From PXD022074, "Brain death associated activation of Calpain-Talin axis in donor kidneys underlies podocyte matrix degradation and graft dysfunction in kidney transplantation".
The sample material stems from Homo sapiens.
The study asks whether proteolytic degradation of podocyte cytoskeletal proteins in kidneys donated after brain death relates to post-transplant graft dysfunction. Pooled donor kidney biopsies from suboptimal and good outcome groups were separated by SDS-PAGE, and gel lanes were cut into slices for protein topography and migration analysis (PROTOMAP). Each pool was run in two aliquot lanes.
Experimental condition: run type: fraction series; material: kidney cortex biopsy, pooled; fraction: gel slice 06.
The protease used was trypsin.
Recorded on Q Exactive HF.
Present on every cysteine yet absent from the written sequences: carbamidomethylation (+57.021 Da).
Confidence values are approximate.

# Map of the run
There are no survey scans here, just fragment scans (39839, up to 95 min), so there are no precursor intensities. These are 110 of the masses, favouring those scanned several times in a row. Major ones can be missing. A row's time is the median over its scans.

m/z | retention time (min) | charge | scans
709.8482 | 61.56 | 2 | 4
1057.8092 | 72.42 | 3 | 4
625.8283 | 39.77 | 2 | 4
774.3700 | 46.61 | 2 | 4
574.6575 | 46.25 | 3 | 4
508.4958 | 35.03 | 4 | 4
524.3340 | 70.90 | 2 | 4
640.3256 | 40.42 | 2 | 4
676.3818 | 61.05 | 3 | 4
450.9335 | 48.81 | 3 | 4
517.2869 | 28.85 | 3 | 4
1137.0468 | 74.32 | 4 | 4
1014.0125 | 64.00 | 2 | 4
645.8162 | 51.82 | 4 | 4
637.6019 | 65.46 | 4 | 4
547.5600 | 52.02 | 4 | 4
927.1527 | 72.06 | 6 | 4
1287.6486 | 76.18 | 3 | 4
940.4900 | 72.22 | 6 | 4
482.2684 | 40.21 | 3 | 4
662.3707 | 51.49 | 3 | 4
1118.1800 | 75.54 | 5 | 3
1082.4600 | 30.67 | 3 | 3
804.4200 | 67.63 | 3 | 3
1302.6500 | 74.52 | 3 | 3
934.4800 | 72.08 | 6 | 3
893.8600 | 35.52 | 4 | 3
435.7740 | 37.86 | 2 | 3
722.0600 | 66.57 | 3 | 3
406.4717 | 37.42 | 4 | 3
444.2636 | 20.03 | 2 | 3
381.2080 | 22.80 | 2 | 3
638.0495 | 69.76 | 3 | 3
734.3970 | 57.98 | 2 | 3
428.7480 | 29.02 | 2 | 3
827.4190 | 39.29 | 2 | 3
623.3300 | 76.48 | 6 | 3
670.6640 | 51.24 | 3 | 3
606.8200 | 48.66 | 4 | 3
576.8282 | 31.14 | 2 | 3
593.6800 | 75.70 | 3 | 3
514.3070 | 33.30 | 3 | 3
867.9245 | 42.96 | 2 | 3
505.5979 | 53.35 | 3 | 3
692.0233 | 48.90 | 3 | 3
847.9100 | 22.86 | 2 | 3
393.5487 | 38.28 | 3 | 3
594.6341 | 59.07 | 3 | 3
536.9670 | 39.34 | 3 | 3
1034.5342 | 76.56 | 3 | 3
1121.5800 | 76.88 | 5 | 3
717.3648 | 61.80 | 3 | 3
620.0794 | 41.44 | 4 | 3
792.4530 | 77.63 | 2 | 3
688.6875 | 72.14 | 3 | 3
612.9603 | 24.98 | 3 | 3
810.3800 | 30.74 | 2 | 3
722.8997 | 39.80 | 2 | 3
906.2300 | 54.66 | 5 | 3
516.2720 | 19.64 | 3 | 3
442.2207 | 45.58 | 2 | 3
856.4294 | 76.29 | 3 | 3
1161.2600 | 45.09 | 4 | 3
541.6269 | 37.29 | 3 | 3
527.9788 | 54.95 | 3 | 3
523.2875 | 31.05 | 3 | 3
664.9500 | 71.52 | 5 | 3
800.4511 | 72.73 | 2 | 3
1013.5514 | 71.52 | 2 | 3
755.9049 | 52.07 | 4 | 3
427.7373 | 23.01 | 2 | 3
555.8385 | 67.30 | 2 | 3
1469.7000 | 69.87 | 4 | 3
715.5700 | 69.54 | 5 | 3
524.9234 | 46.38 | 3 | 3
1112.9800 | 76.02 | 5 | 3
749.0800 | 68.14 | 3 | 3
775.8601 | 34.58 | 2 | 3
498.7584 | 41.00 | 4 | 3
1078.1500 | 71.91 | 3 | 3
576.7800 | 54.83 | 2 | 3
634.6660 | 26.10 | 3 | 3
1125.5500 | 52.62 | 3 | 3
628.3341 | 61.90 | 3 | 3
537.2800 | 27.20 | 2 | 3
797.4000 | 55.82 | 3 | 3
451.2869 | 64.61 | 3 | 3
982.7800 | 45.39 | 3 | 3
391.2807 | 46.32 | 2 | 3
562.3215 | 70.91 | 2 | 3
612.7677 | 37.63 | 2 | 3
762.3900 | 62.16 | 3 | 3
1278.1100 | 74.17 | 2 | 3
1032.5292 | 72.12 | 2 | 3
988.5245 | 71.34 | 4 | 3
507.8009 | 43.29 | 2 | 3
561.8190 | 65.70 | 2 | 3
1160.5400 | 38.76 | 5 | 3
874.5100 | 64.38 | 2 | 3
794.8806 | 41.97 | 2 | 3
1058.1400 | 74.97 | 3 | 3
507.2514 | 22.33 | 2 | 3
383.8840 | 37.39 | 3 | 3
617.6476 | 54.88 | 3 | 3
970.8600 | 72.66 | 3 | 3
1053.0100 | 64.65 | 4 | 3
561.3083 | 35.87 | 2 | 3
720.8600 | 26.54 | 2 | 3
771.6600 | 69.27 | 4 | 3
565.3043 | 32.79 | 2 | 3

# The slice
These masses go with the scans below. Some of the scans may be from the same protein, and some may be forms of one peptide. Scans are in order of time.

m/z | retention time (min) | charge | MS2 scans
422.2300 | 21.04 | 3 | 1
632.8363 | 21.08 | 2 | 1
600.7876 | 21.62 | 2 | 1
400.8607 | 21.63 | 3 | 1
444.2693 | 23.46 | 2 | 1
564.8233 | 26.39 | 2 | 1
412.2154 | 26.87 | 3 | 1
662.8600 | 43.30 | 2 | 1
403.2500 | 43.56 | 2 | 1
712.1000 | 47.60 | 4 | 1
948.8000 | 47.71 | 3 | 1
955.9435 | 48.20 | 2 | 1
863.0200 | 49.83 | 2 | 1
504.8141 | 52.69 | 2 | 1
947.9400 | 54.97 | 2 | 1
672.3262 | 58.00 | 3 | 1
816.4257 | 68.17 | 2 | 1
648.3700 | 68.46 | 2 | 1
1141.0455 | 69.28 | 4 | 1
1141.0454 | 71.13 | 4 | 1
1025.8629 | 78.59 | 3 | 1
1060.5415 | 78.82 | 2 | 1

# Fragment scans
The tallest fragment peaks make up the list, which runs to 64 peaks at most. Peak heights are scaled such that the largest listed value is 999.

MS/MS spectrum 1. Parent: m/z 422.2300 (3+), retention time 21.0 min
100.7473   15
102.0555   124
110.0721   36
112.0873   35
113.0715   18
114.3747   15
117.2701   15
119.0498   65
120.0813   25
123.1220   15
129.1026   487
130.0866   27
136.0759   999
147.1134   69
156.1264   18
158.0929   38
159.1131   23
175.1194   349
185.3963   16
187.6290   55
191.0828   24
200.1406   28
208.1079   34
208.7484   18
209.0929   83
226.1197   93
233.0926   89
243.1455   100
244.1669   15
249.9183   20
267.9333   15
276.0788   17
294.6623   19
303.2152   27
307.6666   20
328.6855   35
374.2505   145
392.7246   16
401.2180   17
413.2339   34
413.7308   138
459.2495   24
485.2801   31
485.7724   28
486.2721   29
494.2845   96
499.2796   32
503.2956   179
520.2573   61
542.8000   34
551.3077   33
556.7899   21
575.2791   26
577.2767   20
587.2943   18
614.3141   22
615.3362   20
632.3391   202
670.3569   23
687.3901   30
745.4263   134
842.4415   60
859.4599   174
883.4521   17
Marked peaks:
y1: 175.1194
y2: 303.2152
y3: 374.2505
y3++: 187.6290
y4: 503.2956
y5: 632.3391
y6: 745.4263
y7: 859.4599
y8++: 494.2845
y9++: 551.3077
b4: 520.2573
y1-NH3: 158.0929
y4-H2O: 485.2801
y4-NH3: 486.2721
y4-H2O++: 243.1455
y5-H2O++: 307.6666
y7-NH3: 842.4415
y8-NH3++: 485.7724
y9-NH3++: 542.8000
b5-H2O: 615.3362
int AK: 200.1406
imm E: 102.0555
imm R-NH3: 112.0873
imm Y: 136.0759
Candidates:
1) YNKNLEEAKR 90%

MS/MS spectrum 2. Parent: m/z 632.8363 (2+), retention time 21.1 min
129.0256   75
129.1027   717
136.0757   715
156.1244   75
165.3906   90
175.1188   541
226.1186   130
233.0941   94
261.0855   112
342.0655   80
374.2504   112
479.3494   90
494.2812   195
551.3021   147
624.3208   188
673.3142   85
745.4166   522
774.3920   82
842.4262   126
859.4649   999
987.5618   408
Same neutral mass as scan 1, at another charge and at about the same time. The peaks in common include that scan's y1, y3, y6, y7, y8++ and y9++.
Marked peaks:
y1: 175.1188
y3: 374.2504
y6: 745.4166
y7: 859.4649
y8: 987.5618
y8++: 494.2812
y9++: 551.3021
y7-NH3: 842.4262
b2-NH3: 261.0855
precursor-NH3++: 624.3208
imm Y: 136.0757
Candidates:
1) YNKNLEEAKR 99%

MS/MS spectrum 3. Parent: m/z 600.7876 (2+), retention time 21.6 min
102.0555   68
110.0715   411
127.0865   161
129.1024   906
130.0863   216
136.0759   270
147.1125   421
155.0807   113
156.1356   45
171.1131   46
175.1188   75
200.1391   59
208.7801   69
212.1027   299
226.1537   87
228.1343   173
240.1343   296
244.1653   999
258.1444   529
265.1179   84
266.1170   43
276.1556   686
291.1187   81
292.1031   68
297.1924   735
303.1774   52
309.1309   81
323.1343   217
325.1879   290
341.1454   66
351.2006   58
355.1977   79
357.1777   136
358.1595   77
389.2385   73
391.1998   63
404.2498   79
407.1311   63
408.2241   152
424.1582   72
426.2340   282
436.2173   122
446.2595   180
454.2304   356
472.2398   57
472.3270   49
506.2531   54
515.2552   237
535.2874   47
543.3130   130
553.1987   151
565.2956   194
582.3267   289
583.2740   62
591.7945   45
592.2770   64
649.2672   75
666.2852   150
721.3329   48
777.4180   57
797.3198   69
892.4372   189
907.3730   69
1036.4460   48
Marked peaks:
y1: 147.1125
y2: 276.1556
y3: 404.2498
y4: 535.2874
y6: 777.4180
y7: 892.4372
y8++: 515.2552
b3: 309.1309
b4: 424.1582
b5: 553.1987
b6: 666.2852
b7: 797.3198
y1-H2O: 129.1024
y1-NH3: 130.0863
y2-H2O: 258.1444
y8-H2O++: 506.2531
b3-H2O: 291.1187
b3-NH3: 292.1031
b4-NH3: 407.1311
b9-H2O: 1036.4460
precursor-NH3++: 592.2770
int DEL: 358.1595
imm E: 102.0555
imm H: 110.0715
Candidates:
1) GNHDELMKEK 99%

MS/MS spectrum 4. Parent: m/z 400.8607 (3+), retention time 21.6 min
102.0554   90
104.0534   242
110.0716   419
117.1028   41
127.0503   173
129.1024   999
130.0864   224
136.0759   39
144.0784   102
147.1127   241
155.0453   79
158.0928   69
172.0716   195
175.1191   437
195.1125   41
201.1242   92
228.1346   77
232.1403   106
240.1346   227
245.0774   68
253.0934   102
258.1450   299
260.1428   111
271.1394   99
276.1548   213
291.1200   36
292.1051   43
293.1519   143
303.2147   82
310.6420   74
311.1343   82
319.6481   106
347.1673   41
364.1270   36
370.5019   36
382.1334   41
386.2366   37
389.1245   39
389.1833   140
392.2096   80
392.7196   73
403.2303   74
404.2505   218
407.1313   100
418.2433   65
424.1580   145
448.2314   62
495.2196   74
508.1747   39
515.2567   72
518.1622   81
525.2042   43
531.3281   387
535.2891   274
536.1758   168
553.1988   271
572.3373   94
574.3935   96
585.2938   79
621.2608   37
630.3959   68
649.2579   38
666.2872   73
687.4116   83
Same neutral mass as scan 3, in a different charge state and at about the same time. The peaks in common include scan 3's b4, b5, b6, y1, y2, y3, y4 and y8++.
Marked peaks:
y1: 147.1127
y2: 276.1548
y3: 404.2505
y4: 535.2891
y8++: 515.2567
b2: 172.0716
b4: 424.1580
b5: 553.1988
b6: 666.2872
y1-H2O: 129.1024
y1-NH3: 130.0864
y2-H2O: 258.1450
y3-H2O: 386.2366
b2-NH3: 155.0453
b3-H2O: 291.1200
b3-NH3: 292.1051
b4-NH3: 407.1313
b5-NH3: 536.1758
b6-NH3: 649.2579
a2: 144.0784
a5: 525.2042
int DE: 245.0774
int HD: 253.0934
int MK: 260.1428
int HDE-H2O: 364.1270
int HDE: 382.1334
int MKE: 389.1833
int HDEL: 495.2196
imm E: 102.0554
imm M: 104.0534
imm H: 110.0716
Candidates:
1) GNHDELMKEK 99%

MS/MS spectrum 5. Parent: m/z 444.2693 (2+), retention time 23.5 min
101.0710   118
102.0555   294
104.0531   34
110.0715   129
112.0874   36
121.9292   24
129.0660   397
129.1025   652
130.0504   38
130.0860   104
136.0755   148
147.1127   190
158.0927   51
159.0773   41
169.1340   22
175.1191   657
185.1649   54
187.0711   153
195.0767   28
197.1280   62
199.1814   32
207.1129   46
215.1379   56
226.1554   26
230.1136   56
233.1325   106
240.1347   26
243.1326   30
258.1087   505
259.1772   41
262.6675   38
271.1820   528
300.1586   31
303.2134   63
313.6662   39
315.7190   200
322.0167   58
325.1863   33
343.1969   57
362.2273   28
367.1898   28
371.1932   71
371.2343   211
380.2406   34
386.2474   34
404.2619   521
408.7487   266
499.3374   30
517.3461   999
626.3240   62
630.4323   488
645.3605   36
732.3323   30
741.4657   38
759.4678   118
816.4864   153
Marked peaks:
y1: 175.1191
y2: 303.2134
y3: 404.2619
y4: 517.3461
y4++: 259.1772
y5: 630.4323
y5++: 315.7190
y6: 759.4678
y6++: 380.2406
y7++: 408.7487
b2: 129.0660
b3: 258.1087
b4: 371.1932
y1-NH3: 158.0927
y3-H2O: 386.2474
y4-H2O: 499.3374
y6-H2O: 741.4657
y6-H2O++: 371.2343
a2: 101.0710
a3: 230.1136
a4: 343.1969
int GE-CO: 159.0773
int GE: 187.0711
int LT-H2O: 197.1280
int LT: 215.1379
int EI: 243.1326
imm E: 102.0555
imm R-NH3: 112.0874
Candidates:
1) AGEILTKR 99%

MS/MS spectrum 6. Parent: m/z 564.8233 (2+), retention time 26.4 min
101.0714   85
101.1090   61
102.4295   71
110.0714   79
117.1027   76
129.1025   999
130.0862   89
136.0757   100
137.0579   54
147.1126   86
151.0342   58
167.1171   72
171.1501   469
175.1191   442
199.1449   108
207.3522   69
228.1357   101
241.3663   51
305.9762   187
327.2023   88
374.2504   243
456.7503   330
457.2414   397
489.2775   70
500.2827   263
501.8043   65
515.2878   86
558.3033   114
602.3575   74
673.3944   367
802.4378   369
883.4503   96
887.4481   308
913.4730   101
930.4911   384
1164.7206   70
Marked peaks:
y1: 175.1191
y3: 374.2504
y4: 489.2775
y5: 602.3575
y6: 673.3944
y7: 802.4378
y8: 930.4911
y9++: 515.2878
b2: 199.1449
b3: 327.2023
y8-NH3: 913.4730
y8-H2O++: 456.7503
y8-NH3++: 457.2414
a2: 171.1501
int VQ: 228.1357
imm Q: 101.0714
Candidates:
1) VVQEALDKAR 99%

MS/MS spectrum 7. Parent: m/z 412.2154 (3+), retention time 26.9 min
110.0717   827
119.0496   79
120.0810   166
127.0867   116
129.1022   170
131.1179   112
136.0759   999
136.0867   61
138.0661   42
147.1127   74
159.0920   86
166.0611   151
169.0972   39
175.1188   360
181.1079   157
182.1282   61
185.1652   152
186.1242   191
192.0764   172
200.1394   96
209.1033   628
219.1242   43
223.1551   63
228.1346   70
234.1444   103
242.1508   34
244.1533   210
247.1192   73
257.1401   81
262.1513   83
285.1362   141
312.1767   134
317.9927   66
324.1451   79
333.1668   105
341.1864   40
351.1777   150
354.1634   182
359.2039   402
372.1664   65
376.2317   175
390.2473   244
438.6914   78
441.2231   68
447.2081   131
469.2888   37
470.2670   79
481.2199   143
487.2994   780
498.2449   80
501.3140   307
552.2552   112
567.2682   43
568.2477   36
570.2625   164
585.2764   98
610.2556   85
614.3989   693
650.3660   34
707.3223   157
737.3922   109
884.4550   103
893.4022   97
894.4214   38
Marked peaks:
y1: 147.1127
y3: 390.2473
y4: 487.2994
y4++: 244.1533
y5: 650.3660
y6: 737.3922
y7: 884.4550
b3: 351.1777
b4: 498.2449
b5: 585.2764
y1-H2O: 129.1022
y4-H2O: 469.2888
y4-NH3: 470.2670
b3-H2O: 333.1668
b4-NH3: 481.2199
b5-H2O: 567.2682
b5-NH3: 568.2477
a2: 186.1242
int HF-CO: 257.1401
int HF: 285.1362
int HFS: 372.1664
imm H: 110.0717
imm F: 120.0810
imm Y: 136.0759
Candidates:
1) NVHFSYPSRK 99%

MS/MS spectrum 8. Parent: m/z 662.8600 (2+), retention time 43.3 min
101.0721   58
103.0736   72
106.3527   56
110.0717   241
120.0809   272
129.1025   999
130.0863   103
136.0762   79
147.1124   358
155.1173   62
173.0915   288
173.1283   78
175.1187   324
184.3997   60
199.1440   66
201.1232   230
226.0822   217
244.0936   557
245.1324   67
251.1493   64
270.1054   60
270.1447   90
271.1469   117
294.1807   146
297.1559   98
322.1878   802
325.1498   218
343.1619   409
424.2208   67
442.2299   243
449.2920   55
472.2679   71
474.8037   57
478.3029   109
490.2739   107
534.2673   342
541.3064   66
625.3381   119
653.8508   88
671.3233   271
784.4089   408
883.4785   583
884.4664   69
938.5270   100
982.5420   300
Marked peaks:
y1: 175.1187
y2: 322.1878
y4: 534.2673
y5: 671.3233
y6: 784.4089
y7: 883.4785
y8: 982.5420
b2: 244.0936
b3: 343.1619
b4: 442.2299
b2-H2O: 226.0822
b3-H2O: 325.1498
b4-H2O: 424.2208
precursor-H2O++: 653.8508
int VV: 199.1440
int IH: 251.1493
imm H: 110.0717
imm F: 120.0809
Candidates:
1) ENVVVIHPDFR 90%

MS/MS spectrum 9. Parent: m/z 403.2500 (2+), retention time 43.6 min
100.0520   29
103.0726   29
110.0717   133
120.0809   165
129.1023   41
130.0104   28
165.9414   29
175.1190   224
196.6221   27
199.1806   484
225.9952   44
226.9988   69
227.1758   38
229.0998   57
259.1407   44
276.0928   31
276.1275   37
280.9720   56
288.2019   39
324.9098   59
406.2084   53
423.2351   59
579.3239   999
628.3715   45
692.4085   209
Marked peaks:
y1: 175.1190
y3: 423.2351
y5: 579.3239
y6: 692.4085
b2: 227.1758
y2-NH3: 259.1407
y3-NH3: 406.2084
a2: 199.1806
imm F: 120.0809
Candidates:
1) IIGVFTR 90%

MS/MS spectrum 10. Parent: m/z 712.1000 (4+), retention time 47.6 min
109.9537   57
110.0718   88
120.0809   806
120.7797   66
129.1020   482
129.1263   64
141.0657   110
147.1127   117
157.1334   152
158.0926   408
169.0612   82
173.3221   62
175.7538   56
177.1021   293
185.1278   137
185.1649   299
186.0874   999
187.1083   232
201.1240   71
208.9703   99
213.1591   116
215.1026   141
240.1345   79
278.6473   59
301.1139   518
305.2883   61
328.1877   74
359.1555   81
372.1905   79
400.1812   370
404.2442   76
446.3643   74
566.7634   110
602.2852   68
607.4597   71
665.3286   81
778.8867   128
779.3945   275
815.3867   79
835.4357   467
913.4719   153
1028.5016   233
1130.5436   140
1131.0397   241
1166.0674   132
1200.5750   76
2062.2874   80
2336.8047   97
Marked peaks:
y1: 147.1127
y3: 404.2442
y10: 1200.5750
y13++: 778.8867
y14++: 835.4357
y16++: 913.4719
y18++: 1028.5016
y20++: 1130.5436
y21++: 1166.0674
y24++++: 665.3286
b2: 186.0874
b3: 301.1139
b4: 400.1812
y1-H2O: 129.1020
b2-NH3: 169.0612
a2: 158.0926
int IA-CO: 157.1334
int IA: 185.1278
int VI-CO: 185.1649
int DV-CO: 187.1083
int VI: 213.1591
int DV: 215.1026
int DVI: 328.1877
imm H: 110.0718
imm F: 120.0809
y13++ 13C: 779.3945
y20++ 13C: 1131.0397
Candidates:
1) NADVIAGFDDGVIVEKGNHDELMKEK isolated at M+2 90%

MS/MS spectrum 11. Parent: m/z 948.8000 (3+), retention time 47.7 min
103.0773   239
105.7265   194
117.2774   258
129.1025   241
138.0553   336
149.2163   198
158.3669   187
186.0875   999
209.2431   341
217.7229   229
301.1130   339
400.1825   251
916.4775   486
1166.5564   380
Marked peaks:
y21++: 1166.5564
b2: 186.0875
b3: 301.1130
b4: 400.1825
y1-H2O: 129.1025
Candidates:
1) NADVIAGFDDGVIVEKGN(deam)HDELMKEK 50%
2) NADVIAGFDDGVIVEKGNHDELMKEK isolated at M+1 10%
3) something unlisted 40%
Either deamidation, or the instrument picked a heavier isotope.

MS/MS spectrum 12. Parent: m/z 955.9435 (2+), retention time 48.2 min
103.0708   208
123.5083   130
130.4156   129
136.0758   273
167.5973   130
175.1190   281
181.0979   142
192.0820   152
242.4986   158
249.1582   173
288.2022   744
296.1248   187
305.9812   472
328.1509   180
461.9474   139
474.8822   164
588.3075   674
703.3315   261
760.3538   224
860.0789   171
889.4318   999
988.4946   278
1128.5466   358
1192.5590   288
Marked peaks:
y1: 175.1190
y2: 288.2022
y5: 588.3075
y6: 703.3315
y8: 889.4318
y9: 988.4946
y11: 1192.5590
y14++: 760.3538
a2: 249.1582
int PTE: 328.1509
imm Y: 136.0758
Candidates:
1) LYDPTEGM(ox)VSVDGQDIR 99%

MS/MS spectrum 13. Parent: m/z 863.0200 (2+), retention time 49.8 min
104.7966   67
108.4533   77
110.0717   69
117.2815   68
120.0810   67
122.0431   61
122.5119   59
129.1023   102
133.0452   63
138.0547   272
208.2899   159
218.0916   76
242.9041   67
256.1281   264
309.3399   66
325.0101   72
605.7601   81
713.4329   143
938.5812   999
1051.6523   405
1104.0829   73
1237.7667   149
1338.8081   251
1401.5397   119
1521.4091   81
Marked peaks:
y7: 713.4329
y9: 938.5812
y12: 1237.7667
y13: 1338.8081
b3-H2O: 256.1281
Candidates:
1) ATTITSVLPKPALVASR 90%

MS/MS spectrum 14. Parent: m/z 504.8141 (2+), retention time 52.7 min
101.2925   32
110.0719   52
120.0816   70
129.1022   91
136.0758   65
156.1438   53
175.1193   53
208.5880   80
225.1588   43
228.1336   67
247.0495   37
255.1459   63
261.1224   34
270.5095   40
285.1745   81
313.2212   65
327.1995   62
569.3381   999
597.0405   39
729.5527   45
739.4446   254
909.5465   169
Marked peaks:
y1: 175.1193
y5: 569.3381
y5++: 285.1745
y7: 739.4446
y9: 909.5465
b4: 327.1995
y2-NH3: 255.1459
a2: 129.1022
int GLG: 228.1336
Candidates:
1) VGLGLPLSPR 99%

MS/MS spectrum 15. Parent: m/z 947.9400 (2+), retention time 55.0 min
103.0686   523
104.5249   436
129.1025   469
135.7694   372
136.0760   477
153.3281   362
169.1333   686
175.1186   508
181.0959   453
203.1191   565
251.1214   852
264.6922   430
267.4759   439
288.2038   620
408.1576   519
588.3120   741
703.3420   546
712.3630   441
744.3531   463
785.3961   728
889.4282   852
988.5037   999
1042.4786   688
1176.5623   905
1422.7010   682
Against scan 12, this peptide measures about 16.01 Da lighter. Shared peaks include scan 12's y1, y2, y5, y6, y8 and y9. Shifted by that mass: that scan's y11 to 1176.5623.
Marked peaks:
y1: 175.1186
y2: 288.2038
y5: 588.3120
y6: 703.3420
y8: 889.4282
y9: 988.5037
y11: 1176.5623
imm Y: 136.0760
Candidates:
1) LYDPTEGMVSVDGQDIR 90%

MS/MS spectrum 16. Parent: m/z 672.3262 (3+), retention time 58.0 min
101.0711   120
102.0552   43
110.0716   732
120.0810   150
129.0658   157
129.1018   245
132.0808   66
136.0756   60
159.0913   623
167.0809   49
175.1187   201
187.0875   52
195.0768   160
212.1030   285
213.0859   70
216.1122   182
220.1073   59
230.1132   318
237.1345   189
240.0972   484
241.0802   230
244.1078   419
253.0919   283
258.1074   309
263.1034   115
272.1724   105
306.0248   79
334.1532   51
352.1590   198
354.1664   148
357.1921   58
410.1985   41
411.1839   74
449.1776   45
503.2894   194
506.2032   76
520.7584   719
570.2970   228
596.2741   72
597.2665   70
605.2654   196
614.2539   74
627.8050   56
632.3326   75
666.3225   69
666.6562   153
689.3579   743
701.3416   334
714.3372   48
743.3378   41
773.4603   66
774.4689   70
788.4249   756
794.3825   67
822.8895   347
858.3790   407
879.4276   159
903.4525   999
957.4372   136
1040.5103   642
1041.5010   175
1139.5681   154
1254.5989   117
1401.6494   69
Marked peaks:
y1: 175.1187
y4: 503.2894
y5: 632.3326
y6: 689.3579
y7: 788.4249
y8: 903.4525
y9: 1040.5103
y9++: 520.7584
y10: 1139.5681
y10++: 570.2970
y11: 1254.5989
y11++: 627.8050
y12: 1401.6494
y12++: 701.3416
y13++: 794.3825
y14++: 822.8895
y15++: 879.4276
b2: 258.1074
b2-H2O: 240.0972
b2-NH3: 241.0802
b3-NH3: 354.1664
b4-H2O: 410.1985
b4-NH3: 411.1839
b5-H2O: 596.2741
b5-NH3: 597.2665
b6-H2O: 743.3378
b7-H2O: 858.3790
b8-H2O: 957.4372
b10-H2O++: 605.2654
a1: 101.0711
a2: 230.1132
precursor-H2O+++: 666.3225
precursor-NH3+++: 666.6562
int GW-CO: 216.1122
int VH: 237.1345
int GW: 244.1078
int HD: 253.0919
int FD: 263.1034
int WF: 334.1532
int DVH: 352.1590
int IGW: 357.1921
int WFD: 449.1776
int GWFD: 506.2032
imm E: 102.0552
imm H: 110.0716
imm F: 120.0810
imm W: 159.0913
Candidates:
1) QEIGWFDVHDVGELNTR 99%

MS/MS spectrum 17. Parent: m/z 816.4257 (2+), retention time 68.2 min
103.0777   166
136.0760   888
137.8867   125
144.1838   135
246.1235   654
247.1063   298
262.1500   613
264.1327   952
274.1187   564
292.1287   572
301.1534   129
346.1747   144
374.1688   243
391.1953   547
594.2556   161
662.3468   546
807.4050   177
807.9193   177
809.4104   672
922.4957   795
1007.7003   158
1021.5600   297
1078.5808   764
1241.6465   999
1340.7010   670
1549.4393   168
Marked peaks:
y2: 262.1500
y6: 662.3468
y7: 809.4104
y8: 922.4957
y9: 1021.5600
y10: 1078.5808
y12: 1340.7010
b2: 292.1287
b3: 391.1953
b11: 1241.6465
b2-H2O: 274.1187
b3-NH3: 374.1688
b5-NH3: 594.2556
a2: 264.1327
precursor-H2O++: 807.4050
imm Y: 136.0760
Candidates:
1) QYVYGVLFSLAESR 99%

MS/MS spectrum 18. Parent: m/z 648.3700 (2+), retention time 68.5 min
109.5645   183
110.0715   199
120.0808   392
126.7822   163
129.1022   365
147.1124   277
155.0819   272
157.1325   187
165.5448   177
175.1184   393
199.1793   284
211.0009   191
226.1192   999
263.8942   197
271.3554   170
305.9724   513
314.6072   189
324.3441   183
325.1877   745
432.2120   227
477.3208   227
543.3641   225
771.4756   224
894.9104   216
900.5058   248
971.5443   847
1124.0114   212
Marked peaks:
y1: 175.1184
y5: 543.3641
y7: 771.4756
y8: 900.5058
y9: 971.5443
b2: 155.0819
b3: 226.1192
b4: 325.1877
Candidates:
1) (+26)-AGAVAEEVLAAIR 85%
2) something unlisted 15%

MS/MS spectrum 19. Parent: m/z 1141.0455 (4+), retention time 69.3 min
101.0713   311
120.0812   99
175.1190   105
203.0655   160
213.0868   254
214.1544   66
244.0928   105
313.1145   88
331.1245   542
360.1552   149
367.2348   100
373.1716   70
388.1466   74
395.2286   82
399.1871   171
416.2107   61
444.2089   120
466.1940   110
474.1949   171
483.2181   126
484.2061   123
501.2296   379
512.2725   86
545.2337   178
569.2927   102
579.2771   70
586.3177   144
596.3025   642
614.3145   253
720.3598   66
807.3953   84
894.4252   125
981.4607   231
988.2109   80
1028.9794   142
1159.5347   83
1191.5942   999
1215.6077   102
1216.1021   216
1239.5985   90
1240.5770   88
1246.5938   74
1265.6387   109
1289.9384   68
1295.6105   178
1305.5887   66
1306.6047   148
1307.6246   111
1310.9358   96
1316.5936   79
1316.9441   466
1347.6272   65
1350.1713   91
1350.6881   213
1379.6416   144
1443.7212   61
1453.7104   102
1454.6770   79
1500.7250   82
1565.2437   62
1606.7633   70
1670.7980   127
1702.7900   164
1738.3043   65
Marked peaks:
y1: 175.1190
y6: 720.3598
y7: 807.3953
y8: 894.4252
y9: 981.4607
y11: 1191.5942
y11++: 596.3025
y21++: 1215.6077
y24++: 1350.1713
b2: 203.0655
b3: 331.1245
b4: 444.2089
b5: 501.2296
b6: 614.3145
b3-H2O: 313.1145
b5-H2O: 483.2181
b5-NH3: 484.2061
a4: 416.2107
a6: 586.3177
int PD: 213.0868
int DQ: 244.0928
int PDF: 360.1552
int PDFN: 474.1949
int PDFNA: 545.2337
imm Q: 101.0713
imm F: 120.0812
y21++ 13C: 1216.1021
Candidates:
1) SDQIGLPDFNAGAM(ox)ENWGLVTYRENSLLFDPLSSSSSNKER 90%

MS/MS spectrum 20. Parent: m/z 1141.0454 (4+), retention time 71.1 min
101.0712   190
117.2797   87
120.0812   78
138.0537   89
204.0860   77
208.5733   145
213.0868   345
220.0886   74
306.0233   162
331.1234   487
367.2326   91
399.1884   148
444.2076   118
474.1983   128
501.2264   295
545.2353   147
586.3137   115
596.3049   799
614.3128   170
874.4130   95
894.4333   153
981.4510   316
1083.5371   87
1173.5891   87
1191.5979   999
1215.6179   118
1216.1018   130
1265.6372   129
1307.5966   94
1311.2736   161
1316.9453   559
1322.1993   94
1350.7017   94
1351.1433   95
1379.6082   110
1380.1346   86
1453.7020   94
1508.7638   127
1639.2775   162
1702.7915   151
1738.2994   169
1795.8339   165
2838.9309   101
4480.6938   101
Same precursor as scan 19, but 2 min later. Recurring here: that scan's b4, b5, b6, y8, y9, y11, y11++ and y21++.
Marked peaks:
y8: 894.4333
y9: 981.4510
y11: 1191.5979
y11++: 596.3049
y13: 1453.7020
y19++: 1083.5371
y21++: 1215.6179
b3: 331.1234
b4: 444.2076
b5: 501.2264
b6: 614.3128
y11-H2O: 1173.5891
a6: 586.3137
int PD: 213.0868
int PDFN: 474.1983
int PDFNA: 545.2353
imm Q: 101.0712
imm F: 120.0812
Candidates:
1) SDQIGLPDFNAGAM(ox)ENWGLVTYRENSLLFDPLSSSSSNKER 90%

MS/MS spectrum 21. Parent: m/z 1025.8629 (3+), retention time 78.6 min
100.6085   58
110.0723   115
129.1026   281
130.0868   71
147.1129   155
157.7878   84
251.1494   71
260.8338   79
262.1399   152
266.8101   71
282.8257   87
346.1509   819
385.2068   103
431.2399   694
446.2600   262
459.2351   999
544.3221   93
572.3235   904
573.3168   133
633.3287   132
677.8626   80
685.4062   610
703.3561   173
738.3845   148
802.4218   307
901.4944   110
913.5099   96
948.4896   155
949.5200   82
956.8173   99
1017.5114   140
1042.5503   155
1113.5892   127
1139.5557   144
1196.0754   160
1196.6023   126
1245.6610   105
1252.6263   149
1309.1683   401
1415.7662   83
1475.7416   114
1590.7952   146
Marked peaks:
y1: 147.1129
y2: 262.1399
y4: 446.2600
y6: 703.3561
y7: 802.4218
y8: 901.4944
y11: 1245.6610
y13: 1475.7416
y13++: 738.3845
y14: 1590.7952
y19++: 1017.5114
y21++: 1139.5557
y22++: 1196.0754
y23++: 1252.6263
y24++: 1309.1683
b3: 346.1509
b4: 459.2351
b5: 572.3235
b6: 685.4062
b8: 913.5099
b9: 1042.5503
b10: 1113.5892
y1-H2O: 129.1026
y1-NH3: 130.0868
b13-H2O++: 677.8626
a4: 431.2399
a5: 544.3221
int HI: 251.1494
imm H: 110.0723
Candidates:
1) (pyro)-QPHILLLDEATSALDTESEKVVQEALDK 99%

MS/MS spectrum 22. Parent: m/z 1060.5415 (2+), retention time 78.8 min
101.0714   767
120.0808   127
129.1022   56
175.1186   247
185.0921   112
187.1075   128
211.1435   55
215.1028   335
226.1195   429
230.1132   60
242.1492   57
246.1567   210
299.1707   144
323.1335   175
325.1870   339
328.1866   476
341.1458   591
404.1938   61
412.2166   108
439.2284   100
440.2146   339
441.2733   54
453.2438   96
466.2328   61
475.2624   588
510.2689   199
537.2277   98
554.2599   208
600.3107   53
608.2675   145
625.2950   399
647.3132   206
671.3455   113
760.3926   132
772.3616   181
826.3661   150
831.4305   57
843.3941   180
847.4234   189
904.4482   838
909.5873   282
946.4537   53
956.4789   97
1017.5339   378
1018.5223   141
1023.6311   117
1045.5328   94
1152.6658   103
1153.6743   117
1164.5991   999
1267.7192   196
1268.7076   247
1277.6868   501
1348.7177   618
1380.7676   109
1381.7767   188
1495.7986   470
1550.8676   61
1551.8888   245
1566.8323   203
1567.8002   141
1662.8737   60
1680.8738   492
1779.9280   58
Marked peaks:
y1: 175.1186
y4: 475.2624
y6: 647.3132
y7: 760.3926
y8: 847.4234
y9: 904.4482
y10: 1017.5339
y11: 1164.5991
y12: 1277.6868
y13: 1348.7177
y14: 1495.7986
y15: 1566.8323
y16: 1680.8738
y17: 1779.9280
b3: 341.1458
b4: 440.2146
b5: 554.2599
b6: 625.2950
b7: 772.3616
b8: 843.3941
b9: 956.4789
y16-H2O: 1662.8737
b3-H2O: 323.1335
b5-NH3: 537.2277
b6-NH3: 608.2675
b8-NH3: 826.3661
a2: 185.0921
a4: 412.2166
int PQ: 226.1195
int PQV: 325.1870
int NAFA: 404.1938
int PQVN: 439.2284
int PQVNA: 510.2689
imm Q: 101.0714
imm F: 120.0808
Candidates:
1) DPQVNAFAIFIGSLGDQATR 99%

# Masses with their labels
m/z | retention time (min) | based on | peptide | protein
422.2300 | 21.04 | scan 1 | YNKNLEEAKR | ABCB1
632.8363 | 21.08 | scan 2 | YNKNLEEAKR | ABCB1
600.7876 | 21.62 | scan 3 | GNHDELMKEK | ABCB1
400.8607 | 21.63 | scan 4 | GNHDELMKEK | ABCB1
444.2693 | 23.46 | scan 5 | AGEILTKR | ABCB1
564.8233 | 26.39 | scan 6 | VVQEALDKAR | ABCB1 (or a close relative)
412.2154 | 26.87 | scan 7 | NVHFSYPSRK | ABCB1
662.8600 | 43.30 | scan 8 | ENVVVIHPDFR | VWA8
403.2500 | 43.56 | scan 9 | IIGVFTR | ABCB1
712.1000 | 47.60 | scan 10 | NADVIAGFDDGVIVEKGNHDELMKEK isolated at M+2 | ABCB1
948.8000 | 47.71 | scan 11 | NADVIAGFDDGVIVEKGN(deam)HDELMKEK (only a guess) | ABCB1, if the peptide is right
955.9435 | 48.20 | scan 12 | LYDPTEGM(ox)VSVDGQDIR | ABCB1
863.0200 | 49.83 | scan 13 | ATTITSVLPKPALVASR | CPS1
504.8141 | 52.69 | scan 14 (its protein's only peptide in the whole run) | VGLGLPLSPR | PTH1R (rests on one peptide)
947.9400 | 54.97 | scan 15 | LYDPTEGMVSVDGQDIR | ABCB1
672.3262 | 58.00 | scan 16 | QEIGWFDVHDVGELNTR | ABCB1
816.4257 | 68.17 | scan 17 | QYVYGVLFSLAESR | FAM120A
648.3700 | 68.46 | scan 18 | (+26)-AGAVAEEVLAAIR | ABCB1
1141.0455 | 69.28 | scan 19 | SDQIGLPDFNAGAM(ox)ENWGLVTYRENSLLFDPLSSSSSNKER | -
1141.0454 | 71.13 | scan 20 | SDQIGLPDFNAGAM(ox)ENWGLVTYRENSLLFDPLSSSSSNKER | -
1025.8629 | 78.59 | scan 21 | (pyro)-QPHILLLDEATSALDTESEKVVQEALDK | ABCB1
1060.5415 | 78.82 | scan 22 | DPQVNAFAIFIGSLGDQATR | VWA8

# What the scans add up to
- Scans 1, 2, 3, 4, 5, 6, 7, 9, 10, 12, 15, 16, 18 and 21: 11 peptides of ATP-dependent translocase ABCB1 (ABCB1, P08183). These scans cover residues 158-174, 250-262, 277-286, 396-405, 443-459, 594-619, 735-741, 780-787 and 1193-1222 of its 1280 residues. 1 of the peptides could also come from a close relative. Scan 11 may belong here too.
- Scans 8 and 22: 2 peptides of von Willebrand factor A domain-containing protein 8 (VWA8, A3KMH1). These scans cover residues 888-898 and 1851-1870 of its 1905 residues.